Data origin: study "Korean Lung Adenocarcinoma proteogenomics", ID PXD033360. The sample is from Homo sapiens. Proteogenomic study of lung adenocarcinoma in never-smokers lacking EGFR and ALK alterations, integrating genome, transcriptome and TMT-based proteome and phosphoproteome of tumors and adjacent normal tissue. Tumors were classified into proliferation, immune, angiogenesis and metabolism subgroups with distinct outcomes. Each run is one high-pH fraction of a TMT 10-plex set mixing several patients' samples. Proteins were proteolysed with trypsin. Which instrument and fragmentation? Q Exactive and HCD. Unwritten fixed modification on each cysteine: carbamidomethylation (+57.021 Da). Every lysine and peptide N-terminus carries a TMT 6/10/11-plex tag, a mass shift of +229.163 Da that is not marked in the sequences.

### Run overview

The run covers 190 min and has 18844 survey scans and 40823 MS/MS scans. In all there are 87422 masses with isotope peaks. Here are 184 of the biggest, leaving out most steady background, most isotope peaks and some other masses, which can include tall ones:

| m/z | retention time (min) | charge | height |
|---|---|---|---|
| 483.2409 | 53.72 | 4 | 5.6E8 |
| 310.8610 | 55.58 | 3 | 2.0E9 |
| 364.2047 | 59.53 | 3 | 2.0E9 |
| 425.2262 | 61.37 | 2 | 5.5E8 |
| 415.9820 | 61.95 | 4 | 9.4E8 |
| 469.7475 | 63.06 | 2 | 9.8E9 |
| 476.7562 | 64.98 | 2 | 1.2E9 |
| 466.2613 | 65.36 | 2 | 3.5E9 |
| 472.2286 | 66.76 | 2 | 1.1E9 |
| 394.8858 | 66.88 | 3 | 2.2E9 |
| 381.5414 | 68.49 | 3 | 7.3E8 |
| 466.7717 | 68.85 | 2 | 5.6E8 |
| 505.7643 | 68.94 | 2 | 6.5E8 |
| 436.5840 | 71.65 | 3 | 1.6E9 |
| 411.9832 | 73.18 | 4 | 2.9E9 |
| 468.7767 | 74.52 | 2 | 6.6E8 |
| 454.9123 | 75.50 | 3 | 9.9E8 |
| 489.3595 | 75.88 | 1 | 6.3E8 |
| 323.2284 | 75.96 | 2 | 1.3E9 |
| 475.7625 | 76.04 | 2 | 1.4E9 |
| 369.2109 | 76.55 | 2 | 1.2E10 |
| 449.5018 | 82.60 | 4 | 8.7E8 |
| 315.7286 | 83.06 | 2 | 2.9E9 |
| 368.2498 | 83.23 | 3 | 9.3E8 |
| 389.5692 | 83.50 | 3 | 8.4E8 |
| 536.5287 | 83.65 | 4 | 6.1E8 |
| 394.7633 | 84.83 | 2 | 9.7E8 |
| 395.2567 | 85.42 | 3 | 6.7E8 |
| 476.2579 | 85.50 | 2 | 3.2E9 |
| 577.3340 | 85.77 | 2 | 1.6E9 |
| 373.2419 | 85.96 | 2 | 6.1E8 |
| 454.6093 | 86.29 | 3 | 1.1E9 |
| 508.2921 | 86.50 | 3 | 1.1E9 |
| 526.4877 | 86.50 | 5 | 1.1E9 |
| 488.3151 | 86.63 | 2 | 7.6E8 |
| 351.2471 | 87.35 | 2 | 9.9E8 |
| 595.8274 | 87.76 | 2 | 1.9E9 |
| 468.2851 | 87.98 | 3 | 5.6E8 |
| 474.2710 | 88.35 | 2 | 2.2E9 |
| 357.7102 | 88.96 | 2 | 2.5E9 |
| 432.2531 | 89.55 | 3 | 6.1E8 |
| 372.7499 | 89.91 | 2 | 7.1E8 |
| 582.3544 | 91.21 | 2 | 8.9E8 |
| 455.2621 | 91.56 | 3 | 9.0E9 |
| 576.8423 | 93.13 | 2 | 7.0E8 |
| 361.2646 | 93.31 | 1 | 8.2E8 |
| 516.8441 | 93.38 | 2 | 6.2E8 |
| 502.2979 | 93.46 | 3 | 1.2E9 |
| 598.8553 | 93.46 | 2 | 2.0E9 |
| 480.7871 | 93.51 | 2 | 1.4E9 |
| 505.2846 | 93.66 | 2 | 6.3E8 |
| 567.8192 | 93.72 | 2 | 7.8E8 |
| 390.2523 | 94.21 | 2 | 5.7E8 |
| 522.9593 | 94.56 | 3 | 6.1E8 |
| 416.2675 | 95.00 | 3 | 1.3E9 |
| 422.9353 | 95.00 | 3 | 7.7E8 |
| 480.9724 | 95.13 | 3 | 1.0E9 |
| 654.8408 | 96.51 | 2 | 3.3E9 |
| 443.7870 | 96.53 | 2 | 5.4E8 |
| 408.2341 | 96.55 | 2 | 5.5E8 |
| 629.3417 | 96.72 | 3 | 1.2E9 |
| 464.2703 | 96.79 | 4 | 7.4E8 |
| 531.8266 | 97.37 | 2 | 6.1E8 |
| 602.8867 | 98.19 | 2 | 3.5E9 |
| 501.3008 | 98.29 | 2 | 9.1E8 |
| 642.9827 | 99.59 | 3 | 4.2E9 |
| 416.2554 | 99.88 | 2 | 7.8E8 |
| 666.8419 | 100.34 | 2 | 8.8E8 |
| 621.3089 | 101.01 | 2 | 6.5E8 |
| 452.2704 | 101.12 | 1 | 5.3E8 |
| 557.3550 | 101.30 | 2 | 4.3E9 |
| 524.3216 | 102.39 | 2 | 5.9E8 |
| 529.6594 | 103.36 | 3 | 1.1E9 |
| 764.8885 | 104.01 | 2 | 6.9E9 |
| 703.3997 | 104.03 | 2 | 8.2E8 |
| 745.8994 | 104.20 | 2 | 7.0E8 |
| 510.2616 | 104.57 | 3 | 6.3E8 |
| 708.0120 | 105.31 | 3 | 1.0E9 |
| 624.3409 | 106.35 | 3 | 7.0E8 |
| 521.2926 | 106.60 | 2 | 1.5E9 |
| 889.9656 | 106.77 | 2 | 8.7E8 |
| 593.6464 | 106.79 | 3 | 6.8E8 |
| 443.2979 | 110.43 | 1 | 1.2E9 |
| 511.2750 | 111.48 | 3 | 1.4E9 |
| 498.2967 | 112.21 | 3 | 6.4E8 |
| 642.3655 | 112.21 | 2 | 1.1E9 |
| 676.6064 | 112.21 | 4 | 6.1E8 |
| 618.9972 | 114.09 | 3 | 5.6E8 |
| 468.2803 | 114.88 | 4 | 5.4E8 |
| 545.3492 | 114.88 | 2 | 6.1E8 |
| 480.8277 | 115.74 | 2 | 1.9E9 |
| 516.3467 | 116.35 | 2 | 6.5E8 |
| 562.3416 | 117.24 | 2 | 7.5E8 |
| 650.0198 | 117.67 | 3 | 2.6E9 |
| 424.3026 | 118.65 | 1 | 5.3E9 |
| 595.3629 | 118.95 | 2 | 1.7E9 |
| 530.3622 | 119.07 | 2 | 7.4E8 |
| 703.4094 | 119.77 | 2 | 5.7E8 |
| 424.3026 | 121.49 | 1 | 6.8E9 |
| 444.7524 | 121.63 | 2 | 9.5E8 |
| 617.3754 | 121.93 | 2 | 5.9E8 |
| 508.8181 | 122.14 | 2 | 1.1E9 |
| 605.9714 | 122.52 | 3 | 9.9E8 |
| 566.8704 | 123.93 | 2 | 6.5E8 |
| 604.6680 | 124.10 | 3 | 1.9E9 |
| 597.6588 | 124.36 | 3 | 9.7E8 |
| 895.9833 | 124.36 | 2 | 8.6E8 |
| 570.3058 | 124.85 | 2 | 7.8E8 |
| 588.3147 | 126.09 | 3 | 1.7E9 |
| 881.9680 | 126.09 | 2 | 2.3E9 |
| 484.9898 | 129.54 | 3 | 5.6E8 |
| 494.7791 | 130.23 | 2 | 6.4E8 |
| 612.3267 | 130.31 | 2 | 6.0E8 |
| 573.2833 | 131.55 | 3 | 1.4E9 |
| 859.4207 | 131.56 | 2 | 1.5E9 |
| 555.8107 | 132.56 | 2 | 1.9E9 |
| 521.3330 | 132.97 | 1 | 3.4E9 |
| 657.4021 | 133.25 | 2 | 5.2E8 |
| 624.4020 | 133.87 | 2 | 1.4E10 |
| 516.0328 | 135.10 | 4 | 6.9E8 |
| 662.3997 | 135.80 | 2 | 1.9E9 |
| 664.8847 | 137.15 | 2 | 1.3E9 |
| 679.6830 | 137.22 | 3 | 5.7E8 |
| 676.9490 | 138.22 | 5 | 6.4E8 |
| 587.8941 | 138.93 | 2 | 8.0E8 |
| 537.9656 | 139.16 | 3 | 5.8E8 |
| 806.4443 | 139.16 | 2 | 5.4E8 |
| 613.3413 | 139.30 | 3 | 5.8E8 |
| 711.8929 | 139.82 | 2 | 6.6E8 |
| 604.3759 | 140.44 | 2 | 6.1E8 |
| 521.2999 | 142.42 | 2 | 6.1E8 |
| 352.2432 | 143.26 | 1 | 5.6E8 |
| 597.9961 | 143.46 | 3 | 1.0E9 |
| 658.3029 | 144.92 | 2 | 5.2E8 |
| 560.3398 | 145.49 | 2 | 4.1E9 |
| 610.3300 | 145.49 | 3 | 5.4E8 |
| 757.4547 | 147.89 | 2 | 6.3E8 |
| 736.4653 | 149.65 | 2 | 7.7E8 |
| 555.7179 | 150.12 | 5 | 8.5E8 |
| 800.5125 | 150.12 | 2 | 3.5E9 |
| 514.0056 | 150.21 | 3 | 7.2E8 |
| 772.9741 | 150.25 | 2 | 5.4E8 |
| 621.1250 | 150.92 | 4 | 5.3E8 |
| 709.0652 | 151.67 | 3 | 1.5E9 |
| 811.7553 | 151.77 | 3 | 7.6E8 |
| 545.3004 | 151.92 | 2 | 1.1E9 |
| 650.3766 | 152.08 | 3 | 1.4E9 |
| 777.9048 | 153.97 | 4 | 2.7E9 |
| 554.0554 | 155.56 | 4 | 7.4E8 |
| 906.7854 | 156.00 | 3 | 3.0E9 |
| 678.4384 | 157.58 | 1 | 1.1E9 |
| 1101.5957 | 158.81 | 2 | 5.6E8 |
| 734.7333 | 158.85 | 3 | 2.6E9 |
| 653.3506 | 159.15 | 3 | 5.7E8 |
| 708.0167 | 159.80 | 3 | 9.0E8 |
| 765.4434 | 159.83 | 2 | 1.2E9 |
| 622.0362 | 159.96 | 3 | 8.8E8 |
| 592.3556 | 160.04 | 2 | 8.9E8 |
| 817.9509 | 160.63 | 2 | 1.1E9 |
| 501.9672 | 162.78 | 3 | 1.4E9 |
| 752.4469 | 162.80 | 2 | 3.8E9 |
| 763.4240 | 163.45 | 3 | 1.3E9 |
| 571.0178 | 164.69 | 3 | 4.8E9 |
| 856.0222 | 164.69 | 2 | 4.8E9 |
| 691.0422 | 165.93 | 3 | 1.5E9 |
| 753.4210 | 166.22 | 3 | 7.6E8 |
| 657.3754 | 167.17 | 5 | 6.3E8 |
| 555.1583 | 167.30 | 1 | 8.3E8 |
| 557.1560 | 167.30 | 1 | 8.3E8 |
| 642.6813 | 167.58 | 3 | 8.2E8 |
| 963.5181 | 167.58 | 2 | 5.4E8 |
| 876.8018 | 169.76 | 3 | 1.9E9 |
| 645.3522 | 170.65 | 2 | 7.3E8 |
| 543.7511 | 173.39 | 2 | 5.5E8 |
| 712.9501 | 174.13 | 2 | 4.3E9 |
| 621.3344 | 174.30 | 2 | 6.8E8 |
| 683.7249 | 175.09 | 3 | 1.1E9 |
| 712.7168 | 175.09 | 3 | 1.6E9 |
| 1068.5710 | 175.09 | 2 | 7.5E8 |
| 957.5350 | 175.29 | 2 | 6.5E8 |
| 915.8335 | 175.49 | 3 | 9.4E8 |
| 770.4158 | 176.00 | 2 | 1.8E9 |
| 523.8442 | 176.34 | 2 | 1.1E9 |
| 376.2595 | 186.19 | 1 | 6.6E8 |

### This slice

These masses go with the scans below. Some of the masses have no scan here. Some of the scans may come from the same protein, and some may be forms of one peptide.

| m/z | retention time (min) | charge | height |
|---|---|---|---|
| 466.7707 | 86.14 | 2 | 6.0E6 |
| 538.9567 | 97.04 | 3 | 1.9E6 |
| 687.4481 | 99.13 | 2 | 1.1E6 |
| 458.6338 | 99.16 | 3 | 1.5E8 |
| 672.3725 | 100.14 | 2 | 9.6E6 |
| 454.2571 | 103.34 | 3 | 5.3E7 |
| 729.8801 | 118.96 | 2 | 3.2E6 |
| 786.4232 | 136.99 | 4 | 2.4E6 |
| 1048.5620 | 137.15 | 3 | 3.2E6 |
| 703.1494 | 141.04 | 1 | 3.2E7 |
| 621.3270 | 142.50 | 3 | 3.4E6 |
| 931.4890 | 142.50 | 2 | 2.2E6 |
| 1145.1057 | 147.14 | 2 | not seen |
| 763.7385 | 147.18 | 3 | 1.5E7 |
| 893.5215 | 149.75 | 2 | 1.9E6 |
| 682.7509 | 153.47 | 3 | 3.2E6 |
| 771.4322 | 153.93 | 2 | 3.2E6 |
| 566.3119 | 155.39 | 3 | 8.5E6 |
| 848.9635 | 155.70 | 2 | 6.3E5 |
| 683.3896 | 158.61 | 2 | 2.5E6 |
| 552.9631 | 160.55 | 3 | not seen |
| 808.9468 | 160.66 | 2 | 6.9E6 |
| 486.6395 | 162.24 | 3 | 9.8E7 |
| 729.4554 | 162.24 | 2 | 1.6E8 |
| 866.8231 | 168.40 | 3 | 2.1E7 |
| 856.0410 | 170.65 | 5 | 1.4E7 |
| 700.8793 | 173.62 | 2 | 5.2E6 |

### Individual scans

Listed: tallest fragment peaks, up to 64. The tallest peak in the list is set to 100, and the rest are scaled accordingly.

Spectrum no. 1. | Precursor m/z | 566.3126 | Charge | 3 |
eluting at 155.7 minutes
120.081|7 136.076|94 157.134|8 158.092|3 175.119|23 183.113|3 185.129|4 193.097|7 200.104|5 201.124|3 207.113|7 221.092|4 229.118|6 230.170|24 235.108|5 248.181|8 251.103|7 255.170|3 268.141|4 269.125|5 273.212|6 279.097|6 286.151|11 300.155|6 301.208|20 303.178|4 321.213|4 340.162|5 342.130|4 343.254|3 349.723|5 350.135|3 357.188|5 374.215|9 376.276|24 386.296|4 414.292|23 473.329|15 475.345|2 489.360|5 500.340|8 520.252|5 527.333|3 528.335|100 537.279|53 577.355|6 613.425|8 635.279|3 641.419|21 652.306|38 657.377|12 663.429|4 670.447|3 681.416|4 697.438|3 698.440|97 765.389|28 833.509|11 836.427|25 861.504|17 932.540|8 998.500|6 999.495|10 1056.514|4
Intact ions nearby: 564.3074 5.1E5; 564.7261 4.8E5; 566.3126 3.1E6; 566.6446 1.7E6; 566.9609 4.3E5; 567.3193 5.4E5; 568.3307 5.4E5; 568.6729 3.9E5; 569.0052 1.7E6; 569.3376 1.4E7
Assigned peaks: 175.119 y1 +R, 303.178 y2 +Q, 374.215 y3 +A, 537.279 y4 +Y, 652.306 y5 +D, 765.389 y6 +L, 836.427 y7 +A, 999.495 y8 +Y, 1056.514 y9 +G, 301.208 b1 +A, 414.292 b2 +L, 528.335 b3 +N, 641.419 b4 +L, 698.440 b5 +G, 861.504 b6 +Y, 932.540 b7 +A, 158.092 y1-NH3, 286.151 y2-NH3, 357.188 y3-NH3, 520.252 y4-NH3, 635.279 y5-NH3, 681.416 b5-NH3, 273.212 a1, 386.296 a2, 500.340 a3, 613.425 a4, 670.447 a5, 833.509 a6, 157.134 internal AL-CO, 185.129 internal AL, 193.097 internal GY-CO, 200.104 internal AQ, 201.124 internal LD-CO, 207.113 internal YA-CO, 221.092 internal GY, 229.118 internal LD, 235.108 internal YA, 251.103 internal DY-CO, 279.097 internal DY, 300.155 internal ALD, 350.135 internal DYA, 136.076 Imm-Y, 230.170 whole tag
Ranked matches:
* ALNLGYALDYAQR (prob. 99%)

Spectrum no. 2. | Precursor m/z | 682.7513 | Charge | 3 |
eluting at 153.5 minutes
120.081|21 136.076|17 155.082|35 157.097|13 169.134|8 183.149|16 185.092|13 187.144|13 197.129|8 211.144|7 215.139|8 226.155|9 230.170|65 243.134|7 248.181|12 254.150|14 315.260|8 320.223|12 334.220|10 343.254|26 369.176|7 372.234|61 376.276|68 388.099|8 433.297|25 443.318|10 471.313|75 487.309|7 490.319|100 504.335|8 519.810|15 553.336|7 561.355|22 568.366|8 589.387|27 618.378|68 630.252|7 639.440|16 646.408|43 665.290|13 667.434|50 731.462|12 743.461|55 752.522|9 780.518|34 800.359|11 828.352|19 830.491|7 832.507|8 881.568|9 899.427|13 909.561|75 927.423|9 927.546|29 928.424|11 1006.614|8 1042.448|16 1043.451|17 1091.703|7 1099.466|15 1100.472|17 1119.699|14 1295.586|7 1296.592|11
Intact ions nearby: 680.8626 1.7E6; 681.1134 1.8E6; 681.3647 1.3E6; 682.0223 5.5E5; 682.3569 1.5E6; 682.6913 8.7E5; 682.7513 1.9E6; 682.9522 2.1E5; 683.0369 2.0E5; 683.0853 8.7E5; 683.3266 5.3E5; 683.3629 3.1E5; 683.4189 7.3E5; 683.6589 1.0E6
Assigned peaks: 376.276 y1 +K, 433.297 y2 +G, 490.319 y3 +G, 589.387 y4 +V, 646.408 y5 +G, 743.461 y6 +P, 372.234 y6++, 830.491 y7 +S, 927.546 y8 +P, 343.254 b1 +L, 471.313 b2 +Q, 568.366 b3 +P, 667.434 b4 +V, 780.518 b5 +L, 909.561 b6 +Q(+0.98), 1006.614 b7 +P, 1119.699 b8 +L, 315.260 a1, 443.318 a2, 639.440 a4, 752.522 a5, 881.568 a6, 1091.703 a8, 155.082 internal PG, 157.097 internal GV, 169.134 internal PV-CO, 183.149 internal PL-CO, 185.092 internal PS, 197.129 internal PV, 211.144 internal PL, 215.139 internal LQ(+0.98)-CO, 243.134 internal LQ(+0.98), 254.150 internal PGV, 230.170 whole tag
Ranked matches:
* LQPVLQ(+0.98)PLPSPGVGGK (prob. 99%)

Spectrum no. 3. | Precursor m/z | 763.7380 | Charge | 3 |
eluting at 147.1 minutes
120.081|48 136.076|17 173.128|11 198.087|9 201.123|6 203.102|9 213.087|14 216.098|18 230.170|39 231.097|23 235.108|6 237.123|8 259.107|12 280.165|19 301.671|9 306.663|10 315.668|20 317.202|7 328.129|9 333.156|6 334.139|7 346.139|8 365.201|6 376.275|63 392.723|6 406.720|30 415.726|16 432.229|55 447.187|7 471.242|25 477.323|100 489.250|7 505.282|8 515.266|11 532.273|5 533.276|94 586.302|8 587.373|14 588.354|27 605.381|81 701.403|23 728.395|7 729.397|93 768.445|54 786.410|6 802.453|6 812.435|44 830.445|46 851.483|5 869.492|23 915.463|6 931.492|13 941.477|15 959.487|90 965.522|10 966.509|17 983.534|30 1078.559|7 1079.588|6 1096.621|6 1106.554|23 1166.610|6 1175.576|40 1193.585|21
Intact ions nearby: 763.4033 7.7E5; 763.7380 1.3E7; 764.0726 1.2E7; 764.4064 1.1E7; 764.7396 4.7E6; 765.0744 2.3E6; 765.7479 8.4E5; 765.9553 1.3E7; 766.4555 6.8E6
Assigned peaks: 376.275 y1 +K, 477.323 y2 +T, 605.381 y3 +Q, 768.445 y4 +Y, 869.492 y5 +T, 983.534 y6 +N, 1096.621 y7 +L, 317.202 b1 +S, 432.229 b2 +D, 533.276 b3 +T, 729.397 b5 +PV, 830.445 b6 +T, 959.487 b7 +E, 1106.554 b8 +F, 1193.585 b9 +S, 587.373 y3-H2O, 588.354 y3-NH3, 851.483 y5-H2O, 965.522 y6-H2O, 966.509 y6-NH3, 1079.588 y7-NH3, 515.266 b3-H2O, 812.435 b6-H2O, 941.477 b7-H2O, 1175.576 b9-H2O, 505.282 a3, 701.403 a5, 802.453 a6, 931.492 a7, 1078.559 a8, 173.128 internal VT-CO, 198.087 internal NT-H2O, 201.123 internal VT, 203.102 internal TE-CO, 213.087 internal TE-H2O, 216.098 internal NT, 231.097 internal TE, 235.108 internal FS, 120.081 Imm-F, 136.076 Imm-Y, 230.170 whole tag
Ranked matches:
* SDTPVTEFSLNTYQTK (prob. 99%)

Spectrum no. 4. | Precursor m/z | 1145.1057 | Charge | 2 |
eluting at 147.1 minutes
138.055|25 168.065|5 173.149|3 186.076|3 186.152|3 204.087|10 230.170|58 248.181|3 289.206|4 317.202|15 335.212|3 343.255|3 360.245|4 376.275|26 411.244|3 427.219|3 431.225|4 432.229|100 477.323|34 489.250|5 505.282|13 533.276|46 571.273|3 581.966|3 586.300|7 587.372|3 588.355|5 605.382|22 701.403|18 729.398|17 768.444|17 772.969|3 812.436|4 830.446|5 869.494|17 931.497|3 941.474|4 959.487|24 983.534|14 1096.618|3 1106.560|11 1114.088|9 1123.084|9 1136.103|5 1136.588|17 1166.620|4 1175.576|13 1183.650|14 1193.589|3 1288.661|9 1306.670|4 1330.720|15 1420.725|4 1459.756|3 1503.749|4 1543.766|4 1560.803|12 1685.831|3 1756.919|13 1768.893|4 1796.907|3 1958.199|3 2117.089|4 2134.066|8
Same neutral mass as scan 3, at another charge and at about the same time. Shared peaks include that scan's b9, y1, y2, y3, y4, y5, y6 and y7.
Assigned peaks: 376.275 y1 +K, 477.323 y2 +T, 605.382 y3 +Q, 768.444 y4 +Y, 869.494 y5 +T, 983.534 y6 +N, 1096.618 y7 +L, 1183.650 y8 +S, 1330.720 y9 +F, 1459.756 y10 +E, 1560.803 y11 +T, 1756.919 y13 +PV, 317.202 b1 +S, 432.229 b2 +D, 533.276 b3 +T, 729.398 b5 +PV, 830.446 b6 +T, 959.487 b7 +E, 1106.560 b8 +F, 1193.589 b9 +S, 1306.670 b10 +L, 1420.725 b11 +N, 587.372 y3-H2O, 588.355 y3-NH3, 1166.620 y8-NH3, 812.436 b6-H2O, 941.474 b7-H2O, 1175.576 b9-H2O, 1288.661 b10-H2O, 1503.749 b12-H2O, 289.206 a1, 505.282 a3, 701.403 a5, 931.497 a7, 1136.103 p-H2O++, 1136.588 p-NH3++, 427.219 internal PVTE, 230.170 whole tag
Ranked matches:
* SDTPVTEFSLNTYQTK (prob. 99%)

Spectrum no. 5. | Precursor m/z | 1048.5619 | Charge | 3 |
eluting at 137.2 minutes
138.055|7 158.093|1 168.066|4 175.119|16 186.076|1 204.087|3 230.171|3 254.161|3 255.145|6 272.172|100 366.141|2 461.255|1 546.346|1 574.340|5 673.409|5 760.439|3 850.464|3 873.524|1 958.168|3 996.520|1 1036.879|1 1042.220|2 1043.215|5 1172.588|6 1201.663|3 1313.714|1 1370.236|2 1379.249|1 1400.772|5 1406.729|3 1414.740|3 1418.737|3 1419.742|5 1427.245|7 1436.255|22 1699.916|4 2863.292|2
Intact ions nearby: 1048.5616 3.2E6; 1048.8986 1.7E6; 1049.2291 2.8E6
Assigned peaks: 175.119 y1 +R, 272.172 y2 +P, 461.255 b3 +SSG, 574.340 b4 +I, 673.409 b5 +V, 760.439 b6 +S, 873.524 b7 +L, 1201.663 b11, 1699.916 b15, 850.464 b15++, 1436.255 b25++, 158.093 y1-NH3, 254.161 y2-H2O, 255.145 y2-NH3, 1427.245 b25-H2O++, 546.346 a4, 1042.220 p-H2O+++, 230.171 whole tag
Ranked matches:
* SSGIVSLGVGDRNIDRTELQTITNDPR at M+1 (prob. 90%)

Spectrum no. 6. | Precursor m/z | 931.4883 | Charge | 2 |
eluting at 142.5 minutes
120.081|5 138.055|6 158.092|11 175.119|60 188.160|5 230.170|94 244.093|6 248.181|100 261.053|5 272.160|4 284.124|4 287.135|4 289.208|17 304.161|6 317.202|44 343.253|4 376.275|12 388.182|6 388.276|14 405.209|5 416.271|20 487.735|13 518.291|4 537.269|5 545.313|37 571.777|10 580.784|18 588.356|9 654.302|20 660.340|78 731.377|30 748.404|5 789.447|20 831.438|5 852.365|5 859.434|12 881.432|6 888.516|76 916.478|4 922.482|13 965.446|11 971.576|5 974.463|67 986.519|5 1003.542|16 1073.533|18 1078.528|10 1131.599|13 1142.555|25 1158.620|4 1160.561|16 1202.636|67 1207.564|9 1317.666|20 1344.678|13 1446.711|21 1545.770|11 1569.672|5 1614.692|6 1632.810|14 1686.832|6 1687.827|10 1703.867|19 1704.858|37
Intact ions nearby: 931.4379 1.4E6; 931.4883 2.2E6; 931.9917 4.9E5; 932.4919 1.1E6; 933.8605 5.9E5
Assigned peaks: 175.119 y1 +R, 304.161 y2 +Q(+0.98), 405.209 y3 +T, 518.291 y4 +L, 789.447 y7 +SLA, 888.516 y8 +V, 1003.542 y9 +D, 1131.599 y10 +Q, 1202.636 y11 +A, 1317.666 y12 +D, 1446.711 y13 +E, 1545.770 y14 +V, 317.202 b1 +S, 416.271 b2 +V, 545.313 b3 +E, 660.340 b4 +D, 731.377 b5 +A, 859.434 b6 +Q, 974.463 b7 +D, 1073.533 b8 +V, 1160.561 b9 +S, 1344.678 b11 +LA, 158.092 y1-NH3, 287.135 y2-NH3, 388.182 y3-NH3, 986.519 y9-NH3, 1142.555 b9-H2O, 289.208 a1, 388.276 a2, 831.438 a6, 922.482 p-H2O++, 244.093 internal QD, 272.160 internal SLA, 230.170 whole tag
Ranked matches:
* SVEDAQDVSLALTQ(+0.98)R (prob. 99%)

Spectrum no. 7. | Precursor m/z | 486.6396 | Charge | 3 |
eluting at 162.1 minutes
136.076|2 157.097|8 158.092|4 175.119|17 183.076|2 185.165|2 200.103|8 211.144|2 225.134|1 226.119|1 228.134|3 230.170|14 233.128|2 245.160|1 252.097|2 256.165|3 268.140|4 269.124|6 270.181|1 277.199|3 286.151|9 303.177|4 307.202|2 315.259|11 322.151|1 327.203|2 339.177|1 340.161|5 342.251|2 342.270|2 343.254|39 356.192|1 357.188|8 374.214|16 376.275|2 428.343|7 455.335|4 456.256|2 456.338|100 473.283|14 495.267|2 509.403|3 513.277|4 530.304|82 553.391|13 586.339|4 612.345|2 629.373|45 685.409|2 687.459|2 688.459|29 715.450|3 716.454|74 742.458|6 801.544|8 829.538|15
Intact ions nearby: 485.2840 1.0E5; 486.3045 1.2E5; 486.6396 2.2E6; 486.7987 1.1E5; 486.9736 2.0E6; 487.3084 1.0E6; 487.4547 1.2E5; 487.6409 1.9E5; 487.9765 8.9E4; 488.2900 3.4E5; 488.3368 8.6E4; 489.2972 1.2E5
Assigned peaks: 175.119 y1 +R, 303.177 y2 +Q, 374.214 y3 +A, 473.283 y4 +V, 530.304 y5 +G, 629.373 y6 +V, 742.458 y7 +I, 343.254 b1 +L, 456.338 b2 +L, 553.391 b3 +P, 716.454 b4 +Y, 829.538 b5 +I, 158.092 y1-NH3, 286.151 y2-NH3, 357.188 y3-NH3, 456.256 y4-NH3, 513.277 y5-NH3, 612.345 y6-NH3, 315.259 a1, 428.343 a2, 688.459 a4, 801.544 a5, 157.097 internal VG, 200.103 internal AQ, 211.144 internal LP, 228.134 internal GVA, 256.165 internal VGV, 270.181 internal IVG, 327.203 internal VGVA, 356.192 internal GVAQ, 136.076 Imm-Y, 230.170 whole tag
Ranked matches:
* LLPYIVGVAQR (prob. 99%)

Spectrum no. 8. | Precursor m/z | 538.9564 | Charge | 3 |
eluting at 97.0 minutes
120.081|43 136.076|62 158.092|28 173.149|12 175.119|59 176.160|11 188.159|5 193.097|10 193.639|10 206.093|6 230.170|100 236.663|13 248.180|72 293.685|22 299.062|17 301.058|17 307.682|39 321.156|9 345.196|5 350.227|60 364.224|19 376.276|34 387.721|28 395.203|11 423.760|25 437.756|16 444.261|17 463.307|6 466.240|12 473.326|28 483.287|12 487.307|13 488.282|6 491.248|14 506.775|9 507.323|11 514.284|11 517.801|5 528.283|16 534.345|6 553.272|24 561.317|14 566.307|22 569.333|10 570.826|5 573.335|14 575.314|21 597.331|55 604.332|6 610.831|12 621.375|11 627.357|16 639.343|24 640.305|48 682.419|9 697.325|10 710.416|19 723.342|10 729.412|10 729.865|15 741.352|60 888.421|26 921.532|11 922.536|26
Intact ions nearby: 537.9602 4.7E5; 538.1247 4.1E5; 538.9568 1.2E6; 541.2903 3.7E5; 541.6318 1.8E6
Assigned peaks: 175.119 y1 +R, 395.203 y3 +GY, 466.240 y4 +A, 553.272 y5 +S, 640.305 y6 +S, 741.352 y7 +T, 888.421 y8 +F, 193.639 b1++ +R, 307.682 b3++ +NN, 364.224 b4++ +L, 437.756 b5++ +F, 488.282 b6++ +T, 575.314 b8++ +SS, 610.831 b9++ +A, 639.343 b10++ +G, 158.092 y1-NH3, 321.156 y2-NH3, 723.342 y7-H2O, 483.287 b2-NH3, 597.331 b3-NH3, 710.416 b4-NH3, 566.307 b8-H2O++, 120.081 Imm-F, 136.076 Imm-Y, 230.170 whole tag
Ranked matches:
* RNNLFTSSAGYR (prob. 99%)

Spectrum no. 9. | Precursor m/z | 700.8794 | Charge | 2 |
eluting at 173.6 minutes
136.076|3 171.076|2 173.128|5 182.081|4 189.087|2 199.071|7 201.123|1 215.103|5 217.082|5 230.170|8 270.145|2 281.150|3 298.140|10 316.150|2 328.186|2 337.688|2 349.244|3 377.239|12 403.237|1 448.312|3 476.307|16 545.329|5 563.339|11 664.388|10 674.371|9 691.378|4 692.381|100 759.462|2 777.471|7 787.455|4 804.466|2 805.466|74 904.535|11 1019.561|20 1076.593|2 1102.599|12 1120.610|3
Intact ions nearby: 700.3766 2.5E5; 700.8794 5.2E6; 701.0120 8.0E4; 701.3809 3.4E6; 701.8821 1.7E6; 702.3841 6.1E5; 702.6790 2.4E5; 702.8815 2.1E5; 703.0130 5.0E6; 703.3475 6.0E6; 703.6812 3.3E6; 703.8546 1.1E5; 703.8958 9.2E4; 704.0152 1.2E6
Assigned peaks: 182.081 y1 +Y, 281.150 y2 +V, 377.239 b1 +F, 476.307 b2 +V, 563.339 b3 +S, 692.381 b4 +E, 805.466 b5 +I, 904.535 b6 +V, 1019.561 b7 +D, 1120.610 b8 +T, 545.329 b3-H2O, 674.371 b4-H2O, 787.455 b5-H2O, 1102.599 b8-H2O, 349.244 a1, 448.312 a2, 664.388 a4, 777.471 a5, 173.128 internal TV-CO, 189.087 internal SE-CO, 199.071 internal SE-H2O, 201.123 internal TV, 215.103 internal VD, 217.082 internal SE, 298.140 internal VSE-H2O, 316.150 internal VSE, 328.186 internal IVD, 136.076 Imm-Y, 230.170 whole tag
Ranked matches:
* FVSEIVDTVY (prob. 99%)

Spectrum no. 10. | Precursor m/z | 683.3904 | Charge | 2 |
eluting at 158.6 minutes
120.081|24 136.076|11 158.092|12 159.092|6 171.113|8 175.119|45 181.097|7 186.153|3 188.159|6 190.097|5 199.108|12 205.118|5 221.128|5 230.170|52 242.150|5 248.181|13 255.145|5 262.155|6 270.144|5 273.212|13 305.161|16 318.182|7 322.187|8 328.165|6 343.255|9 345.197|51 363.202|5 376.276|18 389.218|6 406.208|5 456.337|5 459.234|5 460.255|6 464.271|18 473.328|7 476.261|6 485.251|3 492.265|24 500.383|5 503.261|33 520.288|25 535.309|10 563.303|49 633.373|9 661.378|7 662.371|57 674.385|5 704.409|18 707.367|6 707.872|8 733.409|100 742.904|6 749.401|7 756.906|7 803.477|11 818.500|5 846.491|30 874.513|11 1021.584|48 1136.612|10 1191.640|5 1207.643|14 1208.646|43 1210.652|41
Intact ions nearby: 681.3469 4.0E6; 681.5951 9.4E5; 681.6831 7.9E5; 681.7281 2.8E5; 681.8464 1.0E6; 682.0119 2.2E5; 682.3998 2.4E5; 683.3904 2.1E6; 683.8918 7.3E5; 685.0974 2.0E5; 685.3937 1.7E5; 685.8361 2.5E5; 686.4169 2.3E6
Assigned peaks: 175.119 y1 +R, 322.187 y2 +F, 520.288 y4 +PT, 633.373 y5 +I, 704.409 y6 +A, 803.477 y7 +V, 874.513 y8 +A, 1021.584 y9 +F, 345.197 b1 +D, 492.265 b2 +F, 563.303 b3 +A, 662.371 b4 +V, 733.409 b5 +A, 846.491 b6 +I, 158.092 y1-NH3, 305.161 y2-NH3, 406.208 y3-NH3, 503.261 y4-NH3, 464.271 a2, 535.309 a3, 818.500 a6, 674.385 p-H2O++, 171.113 internal AV, 181.097 internal PT-H2O, 199.108 internal PT, 242.150 internal AVA, 318.182 internal FAV, 389.218 internal FAVA, 120.081 Imm-F, 230.170 whole tag
Ranked matches:
* DFAVAIPTFR (prob. 99%)

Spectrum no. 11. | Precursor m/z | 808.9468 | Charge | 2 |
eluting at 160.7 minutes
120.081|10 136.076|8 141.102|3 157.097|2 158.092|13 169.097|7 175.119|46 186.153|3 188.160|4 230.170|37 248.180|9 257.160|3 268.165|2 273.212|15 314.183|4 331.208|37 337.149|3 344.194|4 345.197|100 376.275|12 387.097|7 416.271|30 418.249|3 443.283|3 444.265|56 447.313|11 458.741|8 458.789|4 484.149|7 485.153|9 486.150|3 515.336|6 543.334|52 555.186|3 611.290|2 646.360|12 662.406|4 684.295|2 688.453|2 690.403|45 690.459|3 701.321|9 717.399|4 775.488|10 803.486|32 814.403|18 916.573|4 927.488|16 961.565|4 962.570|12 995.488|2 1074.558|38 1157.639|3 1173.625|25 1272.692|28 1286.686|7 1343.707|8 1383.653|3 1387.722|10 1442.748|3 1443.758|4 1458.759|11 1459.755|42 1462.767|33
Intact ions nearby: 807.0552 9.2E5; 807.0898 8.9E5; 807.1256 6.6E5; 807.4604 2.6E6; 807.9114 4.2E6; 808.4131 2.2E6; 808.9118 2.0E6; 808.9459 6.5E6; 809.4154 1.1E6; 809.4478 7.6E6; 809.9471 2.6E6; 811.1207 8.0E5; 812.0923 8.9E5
Assigned peaks: 175.119 y1 +R, 331.208 y3 +GV, 701.321 y7, 814.403 y8 +L, 927.488 y9 +L, 1074.558 y10 +F, 1173.625 y11 +V, 1272.692 y12 +V, 345.197 b1 +D, 444.265 b2 +V, 543.334 b3 +V, 690.403 b4 +F, 803.486 b5 +L, 916.573 b6 +L, 1157.639 b9 +D(-18.01)GS, 1286.686 b10 +E, 1343.707 b11 +G, 158.092 y1-NH3, 257.160 y2-NH3, 314.183 y3-NH3, 684.295 y7-NH3, 416.271 a2, 515.336 a3, 662.406 a4, 775.488 a5, 157.097 internal GV, 120.081 Imm-F, 230.170 whole tag
Ranked matches:
* DVVFLLD(-18.01)GSEGVR (prob. 55%)
* DVVFLLDGS(-18.01)EGVR (prob. 25%)
* DVVFLLDGSE(-18.01)GVR (prob. 5%)
The doubt is over which residue is modified.

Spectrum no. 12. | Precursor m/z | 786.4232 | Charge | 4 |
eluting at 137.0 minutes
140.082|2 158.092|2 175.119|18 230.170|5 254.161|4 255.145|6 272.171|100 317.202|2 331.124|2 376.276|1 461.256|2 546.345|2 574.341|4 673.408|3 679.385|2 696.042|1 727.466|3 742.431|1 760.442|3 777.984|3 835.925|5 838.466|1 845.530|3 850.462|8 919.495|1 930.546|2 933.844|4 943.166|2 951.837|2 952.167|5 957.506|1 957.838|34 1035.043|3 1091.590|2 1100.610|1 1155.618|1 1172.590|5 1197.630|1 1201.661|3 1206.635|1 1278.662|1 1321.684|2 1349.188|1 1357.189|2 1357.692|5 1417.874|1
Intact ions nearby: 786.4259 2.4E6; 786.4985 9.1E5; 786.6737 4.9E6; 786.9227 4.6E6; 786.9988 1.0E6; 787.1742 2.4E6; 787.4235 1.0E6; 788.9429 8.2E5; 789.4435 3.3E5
Assigned peaks: 175.119 y1 +R, 272.171 y2 +P, 317.202 b1 +S, 461.256 b3 +SG, 574.341 b4 +I, 673.408 b5 +V, 760.442 b6 +S, 930.546 b8 +LG, 1201.661 b11 +VGD, 679.385 b12++ +R, 850.462 b15++ +NID, 696.042 b18+++ +RTE, 919.495 b24+++, 957.838 b25+++ +D, 158.092 y1-NH3, 254.161 y2-H2O, 255.145 y2-NH3, 742.431 b6-H2O, 1035.043 b18-NH3++, 1091.590 b19-NH3++, 1155.618 b20-NH3++, 546.345 a4, 331.124 internal TND, 230.170 whole tag
Ranked matches:
* SSGIVSLGVGDRNIDRTELQTITNDPR (prob. 99%)

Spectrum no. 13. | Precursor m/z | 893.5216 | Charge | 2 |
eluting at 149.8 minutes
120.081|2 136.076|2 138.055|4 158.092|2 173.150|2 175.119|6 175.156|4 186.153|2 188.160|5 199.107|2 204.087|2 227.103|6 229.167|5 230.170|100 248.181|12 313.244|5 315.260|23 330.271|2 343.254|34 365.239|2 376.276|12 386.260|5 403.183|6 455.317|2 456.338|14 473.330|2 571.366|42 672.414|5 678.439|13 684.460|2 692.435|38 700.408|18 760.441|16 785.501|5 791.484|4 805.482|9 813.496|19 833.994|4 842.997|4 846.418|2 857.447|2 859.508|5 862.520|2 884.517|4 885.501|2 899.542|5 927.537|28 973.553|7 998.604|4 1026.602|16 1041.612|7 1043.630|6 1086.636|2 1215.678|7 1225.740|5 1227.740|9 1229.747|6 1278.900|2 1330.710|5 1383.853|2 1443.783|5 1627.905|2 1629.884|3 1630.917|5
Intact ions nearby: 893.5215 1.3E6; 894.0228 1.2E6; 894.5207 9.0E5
Assigned peaks: 403.183 y4, 760.441 y5 +K, 859.508 y6 +V, 973.553 y7 +N, 1086.636 y8 +L, 1215.678 y9 +E, 1330.710 y10 +D, 1443.783 y11 +I, 343.254 b1 +I, 456.338 b2 +I, 571.366 b3 +D, 700.408 b4 +E, 813.496 b5 +L, 927.537 b6 +N, 1026.602 b7 +V, 1383.853 b8 +K, 692.435 b8++, 805.482 b10++ +PE, 833.994 b11++ +G, 315.260 a1, 672.414 a4, 785.501 a5, 899.542 a6, 998.604 a7, 884.517 p-H2O++, 199.107 internal PE-CO, 227.103 internal PE, 455.317 internal KP, 684.460 internal LNVK, 230.170 whole tag
Ranked matches:
* IIDELNVKPEGT (prob. 99%)

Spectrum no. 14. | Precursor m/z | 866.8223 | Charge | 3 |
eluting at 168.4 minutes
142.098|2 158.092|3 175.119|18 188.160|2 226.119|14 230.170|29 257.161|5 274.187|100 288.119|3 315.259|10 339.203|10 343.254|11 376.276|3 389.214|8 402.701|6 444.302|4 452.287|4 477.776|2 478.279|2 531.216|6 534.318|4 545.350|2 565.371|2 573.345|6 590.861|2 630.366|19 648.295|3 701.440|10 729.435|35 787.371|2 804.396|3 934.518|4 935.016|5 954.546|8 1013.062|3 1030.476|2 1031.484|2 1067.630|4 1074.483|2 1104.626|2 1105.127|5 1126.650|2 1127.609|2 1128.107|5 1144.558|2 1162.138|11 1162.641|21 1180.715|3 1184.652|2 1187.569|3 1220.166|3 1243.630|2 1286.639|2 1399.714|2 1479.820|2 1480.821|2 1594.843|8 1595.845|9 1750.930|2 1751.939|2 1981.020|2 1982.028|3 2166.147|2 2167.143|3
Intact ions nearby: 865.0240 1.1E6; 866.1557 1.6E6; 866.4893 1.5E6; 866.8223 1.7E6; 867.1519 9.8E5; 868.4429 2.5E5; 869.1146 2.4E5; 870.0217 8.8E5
Assigned peaks: 175.119 y1 +R, 274.187 y2 +V, 389.214 y3 +D, 648.295 y6 +SGD, 804.396 y7 +R, 402.701 y7++, 934.518 y17++, 1127.609 y21++, 343.254 b1 +I, 444.302 b2 +T, 573.345 b3 +E, 630.366 b4 +G, 729.435 b5 +V, 954.546 b7 +PQ, 1067.630 b8 +L, 1180.715 b9 +L, 1104.626 b19++, 1162.138 b20++ +D, 158.092 y1-NH3, 257.161 y2-NH3, 787.371 y7-NH3, 1074.483 y10-NH3, 1187.569 y11-NH3, 1286.639 y12-NH3, 1399.714 y13-NH3, 315.259 a1, 545.350 a3, 701.440 a5, 226.119 internal PQ, 288.119 internal TEG, 339.203 internal PQL, 452.287 internal PQLL, 565.371 internal PQLLI, 230.170 whole tag, 935.016 y17++ 13C, 1105.127 b19++ 13C, 1128.107 y21++ 13C, 1162.641 b20++ 13C
Ranked matches:
* ITEGVPQLLIVLTADRSGDDVR at M+2 (prob. 99%)

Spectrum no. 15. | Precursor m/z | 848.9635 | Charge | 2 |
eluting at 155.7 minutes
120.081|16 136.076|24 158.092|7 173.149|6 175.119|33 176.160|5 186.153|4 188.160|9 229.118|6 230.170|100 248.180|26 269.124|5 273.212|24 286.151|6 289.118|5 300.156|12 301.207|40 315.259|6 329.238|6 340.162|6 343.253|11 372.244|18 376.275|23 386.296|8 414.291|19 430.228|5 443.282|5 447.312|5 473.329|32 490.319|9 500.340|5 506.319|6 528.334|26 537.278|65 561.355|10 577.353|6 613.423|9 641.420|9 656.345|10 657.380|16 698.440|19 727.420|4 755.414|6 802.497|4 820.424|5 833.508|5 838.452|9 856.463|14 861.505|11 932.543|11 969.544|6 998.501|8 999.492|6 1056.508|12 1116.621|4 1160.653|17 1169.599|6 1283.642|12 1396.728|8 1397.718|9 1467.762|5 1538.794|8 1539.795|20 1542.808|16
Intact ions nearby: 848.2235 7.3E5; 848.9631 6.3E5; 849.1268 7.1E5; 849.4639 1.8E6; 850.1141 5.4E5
Same neutral mass as scan 1, at another charge and at about the same time. The peaks in common include scan 1's b4, b5, b6, b7, y1, y4, y8 and y9.
Assigned peaks: 175.119 y1 +R, 537.278 y4 +YAQ, 999.492 y8, 1056.508 y9 +G, 1169.599 y10 +L, 1283.642 y11 +N, 1396.728 y12 +L, 301.207 b1 +A, 414.291 b2 +L, 528.334 b3 +N, 641.420 b4 +L, 698.440 b5 +G, 861.505 b6 +Y, 932.543 b7 +A, 1160.653 b9 +LD, 158.092 y1-NH3, 286.151 y2-NH3, 273.212 a1, 386.296 a2, 500.340 a3, 613.423 a4, 833.508 a6, 229.118 internal LD, 300.156 internal ALD, 136.076 Imm-Y, 230.170 whole tag
Ranked matches:
* ALNLGYALDYAQR (prob. 99%)

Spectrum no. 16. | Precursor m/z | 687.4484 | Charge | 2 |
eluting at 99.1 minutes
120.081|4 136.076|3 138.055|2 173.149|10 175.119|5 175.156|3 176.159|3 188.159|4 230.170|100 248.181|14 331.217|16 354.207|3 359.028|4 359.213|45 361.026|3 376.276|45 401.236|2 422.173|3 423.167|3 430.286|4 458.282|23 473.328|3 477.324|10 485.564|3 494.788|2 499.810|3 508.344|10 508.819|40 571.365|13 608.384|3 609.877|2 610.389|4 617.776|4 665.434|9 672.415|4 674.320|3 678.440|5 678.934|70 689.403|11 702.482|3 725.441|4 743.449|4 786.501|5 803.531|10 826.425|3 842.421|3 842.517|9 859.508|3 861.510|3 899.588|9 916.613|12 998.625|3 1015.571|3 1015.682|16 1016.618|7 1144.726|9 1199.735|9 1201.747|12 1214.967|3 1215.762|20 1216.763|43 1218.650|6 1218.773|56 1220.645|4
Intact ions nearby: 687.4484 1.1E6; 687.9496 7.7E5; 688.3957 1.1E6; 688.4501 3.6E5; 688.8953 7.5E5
Assigned peaks: 376.276 y1 +K, 702.482 y4 +AVR, 803.531 y5 +T, 916.613 y6 +I, 1015.682 y7 +V, 508.344 y7++, 359.213 b1 +E, 458.282 b2 +V, 571.365 b3 +I, 672.415 b4 +T, 743.449 b5 +A, 842.517 b6 +V, 998.625 b7 +R, 499.810 b7++, 786.501 y5-NH3, 899.588 y6-NH3, 725.441 b5-H2O, 331.217 a1, 430.286 a2, 678.440 p-H2O++, 678.934 p-NH3++, 230.170 whole tag
Ranked matches:
* EVITAVRK (prob. 99%)

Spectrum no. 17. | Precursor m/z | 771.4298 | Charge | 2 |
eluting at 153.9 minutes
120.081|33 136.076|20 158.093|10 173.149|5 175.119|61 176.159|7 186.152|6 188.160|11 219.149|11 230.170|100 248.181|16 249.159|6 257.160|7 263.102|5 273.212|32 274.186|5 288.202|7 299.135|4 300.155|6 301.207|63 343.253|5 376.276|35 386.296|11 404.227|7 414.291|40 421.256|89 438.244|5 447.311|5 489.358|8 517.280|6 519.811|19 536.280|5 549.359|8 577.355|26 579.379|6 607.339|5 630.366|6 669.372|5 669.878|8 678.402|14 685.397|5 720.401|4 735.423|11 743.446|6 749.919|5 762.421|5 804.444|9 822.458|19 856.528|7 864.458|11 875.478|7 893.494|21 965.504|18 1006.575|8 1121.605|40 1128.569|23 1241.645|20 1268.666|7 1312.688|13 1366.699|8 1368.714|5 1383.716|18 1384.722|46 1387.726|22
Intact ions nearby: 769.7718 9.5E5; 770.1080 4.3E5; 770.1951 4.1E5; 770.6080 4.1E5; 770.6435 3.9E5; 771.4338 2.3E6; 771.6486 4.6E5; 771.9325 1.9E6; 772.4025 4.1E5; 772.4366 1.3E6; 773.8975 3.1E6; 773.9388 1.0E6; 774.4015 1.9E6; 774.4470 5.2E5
Assigned peaks: 175.119 y1 +R, 274.186 y2 +V, 421.256 y3 +F, 536.280 y4 +D, 720.401 y6 +AL, 864.458 y8 +GS, 965.504 y9 +T, 1128.569 y10 +Y, 1241.645 y11 +L, 301.207 b1 +A, 414.291 b2 +L, 577.355 b3 +Y, 678.402 b4 +T, 735.423 b5 +G, 822.458 b6 +S, 893.494 b7 +A, 1006.575 b8 +L, 1121.605 b9 +D, 1268.666 b10 +F, 158.093 y1-NH3, 257.160 y2-NH3, 804.444 b6-H2O, 875.478 b7-H2O, 273.212 a1, 386.296 a2, 549.359 a3, 762.421 p-H2O++, 263.102 internal DF, 300.155 internal ALD, 120.081 Imm-F, 136.076 Imm-Y, 230.170 whole tag
Ranked matches:
* ALYTGSALDFVR (prob. 99%)

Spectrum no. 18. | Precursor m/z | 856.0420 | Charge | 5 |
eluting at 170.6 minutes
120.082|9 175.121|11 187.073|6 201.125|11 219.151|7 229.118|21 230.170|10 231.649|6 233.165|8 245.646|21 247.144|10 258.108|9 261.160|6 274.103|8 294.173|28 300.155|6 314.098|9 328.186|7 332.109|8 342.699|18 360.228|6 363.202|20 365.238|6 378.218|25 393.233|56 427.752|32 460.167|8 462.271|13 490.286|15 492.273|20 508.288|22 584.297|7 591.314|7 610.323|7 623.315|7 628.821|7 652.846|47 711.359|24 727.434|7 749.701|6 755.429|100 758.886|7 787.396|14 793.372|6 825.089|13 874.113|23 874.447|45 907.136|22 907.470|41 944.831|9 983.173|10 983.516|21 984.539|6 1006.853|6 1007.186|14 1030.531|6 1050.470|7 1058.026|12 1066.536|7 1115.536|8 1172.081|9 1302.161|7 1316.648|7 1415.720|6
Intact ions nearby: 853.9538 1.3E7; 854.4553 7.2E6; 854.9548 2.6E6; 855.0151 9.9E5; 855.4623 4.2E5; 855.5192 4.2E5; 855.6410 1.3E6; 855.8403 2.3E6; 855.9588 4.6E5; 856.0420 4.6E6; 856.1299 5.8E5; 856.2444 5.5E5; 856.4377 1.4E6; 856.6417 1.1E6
Assigned peaks: 175.121 y1 +R, 508.288 y4 +FVS, 623.315 y5 +D, 652.846 y11++, 758.886 y13++ +PD, 591.314 y15+++ +VR, 610.323 y16+++ +G, 1066.536 y19++ +SSE, 711.359 y19+++, 749.701 y20+++ +D, 787.396 y21+++ +I, 825.089 y22+++ +L, 874.113 y23+++ +F, 907.136 y24+++ +V, 944.831 y25+++ +I, 983.173 y26+++ +D, 1006.853 y27+++ +A, 1030.531 y28+++ +A, 393.233 b1 +Y, 490.286 b2 +P, 755.429 b5 +PPA, 1058.026 y19-NH3++, 1115.536 y20-NH3++, 1172.081 y21-NH3++, 1302.161 y23-NH3++, 365.238 a1, 727.434 a5, 187.073 internal DA, 201.125 internal VE-CO, 219.151 internal VF-CO, 229.118 internal VE, 233.165 internal FL-CO, 247.144 internal VF, 258.108 internal DAA, 261.160 internal FL, 274.103 internal SDA, 300.155 internal AVE, 314.098 internal ESD-H2O, 328.186 internal DIV, 332.109 internal ESD, 360.228 internal IVF, 363.202 internal PPPA, 462.271 internal PPPAV, 120.082 Imm-F, 230.170 whole tag, 874.447 y23+++ 13C, 907.470 y24+++ 13C, 1007.186 y27+++ 13C
Ranked matches:
* YPPPAVESDAADIVFLIDSSEGVRPDGFAHIRDFVSR at M+2 (prob. 99%)

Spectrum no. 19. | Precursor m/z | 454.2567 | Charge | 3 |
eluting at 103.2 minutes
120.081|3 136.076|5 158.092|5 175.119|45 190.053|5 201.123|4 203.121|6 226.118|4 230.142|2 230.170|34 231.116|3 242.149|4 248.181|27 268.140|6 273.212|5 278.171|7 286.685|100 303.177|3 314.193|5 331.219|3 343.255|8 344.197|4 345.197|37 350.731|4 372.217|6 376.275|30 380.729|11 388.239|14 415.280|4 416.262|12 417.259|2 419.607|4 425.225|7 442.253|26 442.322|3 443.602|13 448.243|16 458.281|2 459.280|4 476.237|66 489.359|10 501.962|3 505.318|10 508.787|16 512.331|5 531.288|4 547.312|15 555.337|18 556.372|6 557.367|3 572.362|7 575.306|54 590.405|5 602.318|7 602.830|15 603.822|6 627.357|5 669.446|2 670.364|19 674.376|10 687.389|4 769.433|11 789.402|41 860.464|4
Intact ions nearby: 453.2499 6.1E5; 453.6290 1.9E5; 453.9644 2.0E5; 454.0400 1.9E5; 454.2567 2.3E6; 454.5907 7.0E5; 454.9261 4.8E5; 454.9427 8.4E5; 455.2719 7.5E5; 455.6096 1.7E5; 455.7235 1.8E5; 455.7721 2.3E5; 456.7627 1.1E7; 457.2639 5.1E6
Assigned peaks: 175.119 y1 +R, 331.219 y2 +R, 459.280 y3 +Q, 230.142 y3++, 572.362 y4 +I, 286.685 y4++, 687.389 y5 +D, 344.197 y5++, 508.787 y8++ +MVV, 345.197 b1 +D, 476.237 b2 +M, 575.306 b3 +V, 674.376 b4 +V, 789.402 b5 +D, 158.092 y1-NH3, 314.193 y2-NH3, 442.253 y3-NH3, 555.337 y4-NH3, 278.171 y4-NH3++, 670.364 y5-NH3, 769.433 y6-NH3, 448.243 a2, 547.312 a3, 203.121 internal MV-CO, 231.116 internal MV, 242.149 internal IQ, 230.170 whole tag
Ranked matches:
* DMVVDIQRR (prob. 99%)

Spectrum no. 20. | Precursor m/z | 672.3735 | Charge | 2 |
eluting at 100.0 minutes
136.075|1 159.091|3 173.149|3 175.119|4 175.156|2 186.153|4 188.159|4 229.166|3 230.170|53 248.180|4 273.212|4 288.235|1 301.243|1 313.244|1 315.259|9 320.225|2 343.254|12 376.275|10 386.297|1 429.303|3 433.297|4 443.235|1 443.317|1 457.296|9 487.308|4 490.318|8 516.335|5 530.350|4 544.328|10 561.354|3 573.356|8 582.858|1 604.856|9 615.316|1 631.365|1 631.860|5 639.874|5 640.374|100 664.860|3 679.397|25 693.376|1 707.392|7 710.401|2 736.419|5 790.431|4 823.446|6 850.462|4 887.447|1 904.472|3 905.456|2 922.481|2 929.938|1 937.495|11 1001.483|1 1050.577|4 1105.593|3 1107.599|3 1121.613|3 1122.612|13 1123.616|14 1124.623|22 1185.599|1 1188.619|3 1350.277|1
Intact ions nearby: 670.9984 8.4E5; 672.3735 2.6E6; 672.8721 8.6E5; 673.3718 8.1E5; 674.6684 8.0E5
Assigned peaks: 376.275 y1 +K, 490.318 y2 +N, 887.447 y5 +SYM(+15.99), 1001.483 y6 +N, 343.254 b1 +L, 457.296 b2 +N, 544.328 b3 +S, 707.392 b4 +Y, 573.356 y3-CH4SO, 736.419 y4-CH4SO, 823.446 y5-CH4SO, 937.495 y6-CH4SO, 790.431 b5-CH4SO, 904.472 b6-CH4SO, 315.259 a1, 429.303 a2, 516.335 a3, 679.397 a4, 640.374 p-CH4SO++, 136.075 Imm-Y, 230.170 whole tag
Ranked matches:
* LNSYM(+15.99)NK (prob. 99%)

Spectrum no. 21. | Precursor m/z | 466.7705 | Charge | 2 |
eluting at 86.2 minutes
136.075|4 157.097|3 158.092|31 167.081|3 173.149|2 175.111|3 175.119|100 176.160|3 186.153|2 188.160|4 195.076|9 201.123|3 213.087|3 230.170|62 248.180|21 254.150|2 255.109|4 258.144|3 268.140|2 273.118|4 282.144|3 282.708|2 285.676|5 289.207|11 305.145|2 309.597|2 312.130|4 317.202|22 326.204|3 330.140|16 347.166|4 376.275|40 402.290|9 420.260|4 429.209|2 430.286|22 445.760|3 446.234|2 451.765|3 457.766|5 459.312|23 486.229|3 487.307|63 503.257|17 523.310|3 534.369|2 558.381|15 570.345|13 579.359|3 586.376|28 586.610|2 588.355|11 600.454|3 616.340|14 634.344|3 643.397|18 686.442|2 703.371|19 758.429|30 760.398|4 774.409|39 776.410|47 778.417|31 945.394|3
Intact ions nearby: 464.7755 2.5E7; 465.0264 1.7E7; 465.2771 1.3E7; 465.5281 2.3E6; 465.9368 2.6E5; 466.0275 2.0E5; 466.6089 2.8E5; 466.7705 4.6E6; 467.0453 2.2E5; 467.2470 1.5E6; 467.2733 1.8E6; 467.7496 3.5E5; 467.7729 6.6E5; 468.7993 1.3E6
Assigned peaks: 175.119 y1 +R, 347.166 y3 +GD, 446.234 y4 +V, 503.257 y5 +G, 616.340 y6 +L, 317.202 b1 +S, 430.286 b2 +L, 487.307 b3 +G, 586.376 b4 +V, 643.397 b5 +G, 758.429 b6 +D, 158.092 y1-NH3, 273.118 y2-NH3, 330.140 y3-NH3, 429.209 y4-NH3, 486.229 y5-NH3, 289.207 a1, 402.290 a2, 459.312 a3, 558.381 a4, 457.766 p-H2O++, 157.097 internal GV, 230.170 whole tag
Ranked matches:
* SLGVGDR (prob. 99%)

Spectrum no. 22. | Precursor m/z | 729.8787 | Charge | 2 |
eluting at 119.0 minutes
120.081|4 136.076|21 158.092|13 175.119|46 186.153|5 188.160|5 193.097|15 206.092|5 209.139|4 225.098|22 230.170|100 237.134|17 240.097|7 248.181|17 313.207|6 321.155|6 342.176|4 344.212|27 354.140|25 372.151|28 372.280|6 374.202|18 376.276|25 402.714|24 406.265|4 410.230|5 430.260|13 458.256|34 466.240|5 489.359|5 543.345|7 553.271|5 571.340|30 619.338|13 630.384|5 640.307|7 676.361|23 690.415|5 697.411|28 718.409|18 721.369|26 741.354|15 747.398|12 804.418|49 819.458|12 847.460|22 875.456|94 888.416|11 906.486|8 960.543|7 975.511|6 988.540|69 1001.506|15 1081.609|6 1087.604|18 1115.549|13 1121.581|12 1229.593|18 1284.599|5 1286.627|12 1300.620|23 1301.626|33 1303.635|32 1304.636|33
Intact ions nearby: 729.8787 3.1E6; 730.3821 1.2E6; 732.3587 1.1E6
Against scan 8, this peptide measures about 156.10 Da lighter. Recurring here: scan 8's y1, y4, y5, y6, y7 and y8.
Assigned peaks: 175.119 y1 +R, 466.240 y4 +AGY, 553.271 y5 +S, 640.307 y6 +S, 741.354 y7 +T, 888.416 y8 +F, 1001.506 y9 +L, 1115.549 y10 +N, 344.212 b1 +N, 458.256 b2 +N, 571.340 b3 +L, 718.409 b4 +F, 819.458 b5 +T, 906.486 b6 +S, 1121.581 b9 +SAG, 158.092 y1-NH3, 321.155 y2-NH3, 975.511 b7-H2O, 430.260 a2, 543.345 a3, 690.415 a4, 721.369 p-NH3++, 120.081 Imm-F, 136.076 Imm-Y, 230.170 whole tag
Ranked matches:
* NNLFTSSAGYR (prob. 99%)

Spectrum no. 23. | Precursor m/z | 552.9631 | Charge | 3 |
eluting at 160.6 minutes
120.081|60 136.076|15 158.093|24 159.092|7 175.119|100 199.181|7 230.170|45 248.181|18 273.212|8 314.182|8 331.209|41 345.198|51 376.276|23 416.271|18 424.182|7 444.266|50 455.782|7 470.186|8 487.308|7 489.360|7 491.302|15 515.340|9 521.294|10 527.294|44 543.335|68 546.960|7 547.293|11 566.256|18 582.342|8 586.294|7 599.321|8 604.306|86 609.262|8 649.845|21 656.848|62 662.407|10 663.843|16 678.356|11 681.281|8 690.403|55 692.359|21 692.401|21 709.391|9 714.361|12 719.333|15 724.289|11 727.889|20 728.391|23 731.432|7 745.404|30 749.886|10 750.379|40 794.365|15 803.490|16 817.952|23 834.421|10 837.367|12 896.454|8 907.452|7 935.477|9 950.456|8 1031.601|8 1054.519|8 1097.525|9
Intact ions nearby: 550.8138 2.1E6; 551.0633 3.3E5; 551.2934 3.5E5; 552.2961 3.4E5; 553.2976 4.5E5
Assigned peaks: 175.119 y1 +R, 331.209 y3 +GV, 604.306 y6 +GSE, 656.848 y12++, 345.198 b1 +D, 444.266 b2 +V, 543.335 b3 +V, 690.403 b4 +F, 803.490 b5 +L, 158.093 y1-NH3, 314.182 y3-NH3, 586.294 y6-H2O, 724.289 y7-NH3, 837.367 y8-NH3, 950.456 y9-NH3, 1097.525 y10-NH3, 416.271 a2, 515.340 a3, 662.407 a4, 546.960 p-H2O+++, 120.081 Imm-F, 230.170 whole tag, 547.293 p-H2O+++ 13C
Ranked matches:
* DVVFLLDGSEGVR plus a sodium ion in place of a proton (+21.982 Da), site not determined (prob. 90%)

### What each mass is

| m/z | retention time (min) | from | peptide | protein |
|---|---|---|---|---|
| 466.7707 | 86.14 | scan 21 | SLGVGDR | COL6A3 |
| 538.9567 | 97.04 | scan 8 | RNNLFTSSAGYR | COL6A3 |
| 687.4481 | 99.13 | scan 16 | EVITAVRK | COL6A3 |
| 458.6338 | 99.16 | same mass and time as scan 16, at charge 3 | EVITAVRK | COL6A3 |
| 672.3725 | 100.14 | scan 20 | LNSYM(+15.99)NK | COL6A3 |
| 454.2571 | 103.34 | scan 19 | DMVVDIQRR | NUDC |
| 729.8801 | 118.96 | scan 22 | NNLFTSSAGYR | COL6A3 |
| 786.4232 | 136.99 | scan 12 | SSGIVSLGVGDRNIDRTELQTITNDPR | COL6A3 |
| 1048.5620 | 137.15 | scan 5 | SSGIVSLGVGDRNIDRTELQTITNDPR at M+1 | COL6A3 |
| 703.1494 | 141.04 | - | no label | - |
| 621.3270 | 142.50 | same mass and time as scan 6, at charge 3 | SVEDAQDVSLALTQ(+0.98)R | COL6A3 |
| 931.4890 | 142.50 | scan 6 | SVEDAQDVSLALTQ(+0.98)R | COL6A3 |
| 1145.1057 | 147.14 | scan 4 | SDTPVTEFSLNTYQTK | COL6A3 |
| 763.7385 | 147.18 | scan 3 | SDTPVTEFSLNTYQTK | COL6A3 |
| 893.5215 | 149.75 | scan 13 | IIDELNVKPEGT | COL6A3 |
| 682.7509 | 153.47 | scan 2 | LQPVLQ(+0.98)PLPSPGVGGK | COL6A3 |
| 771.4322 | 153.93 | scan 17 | ALYTGSALDFVR | COL6A3 |
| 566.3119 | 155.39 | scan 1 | ALNLGYALDYAQR | COL6A3 |
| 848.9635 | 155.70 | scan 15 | ALNLGYALDYAQR | COL6A3 |
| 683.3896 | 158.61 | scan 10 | DFAVAIPTFR | COL6A3 |
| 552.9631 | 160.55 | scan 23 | DVVFLLDGSEGVR and a sodium ion in place of a proton (+21.982 Da), position not fixed by the fragments | COL6A3 |
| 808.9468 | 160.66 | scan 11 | DVVFLLD(-18.01)GSEGVR (site uncertain) | COL6A3 |
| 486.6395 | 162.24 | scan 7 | LLPYIVGVAQR | COL6A3 |
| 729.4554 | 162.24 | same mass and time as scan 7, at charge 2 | LLPYIVGVAQR | COL6A3 |
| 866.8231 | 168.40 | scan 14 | ITEGVPQLLIVLTADRSGDDVR at M+2 | COL6A3 |
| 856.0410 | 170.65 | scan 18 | YPPPAVESDAADIVFLIDSSEGVRPDGFAHIRDFVSR at M+2 | COL6A3 |
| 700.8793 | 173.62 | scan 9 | FVSEIVDTVY | COL6A3 |

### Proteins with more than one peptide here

- Scans 1, 2, 3, 4, 5, 6, 7, 8, 9, 10, 11, 12, 13, 14, 15, 16, 17, 18, 20, 21, 22 and 23: 18 peptides of Collagen alpha-3(VI) chain (COL6A3, P12111). These scans cover residues 415-425, 507-514, 522-544, 684-699, 862-873, 913-925, 1029-1041, 1082-1088, 1128-1149, 1183-1192, 1216-1231, 1425-1461, 1565-1591, 1661-1670 and 1755-1769 of its 3177 residues.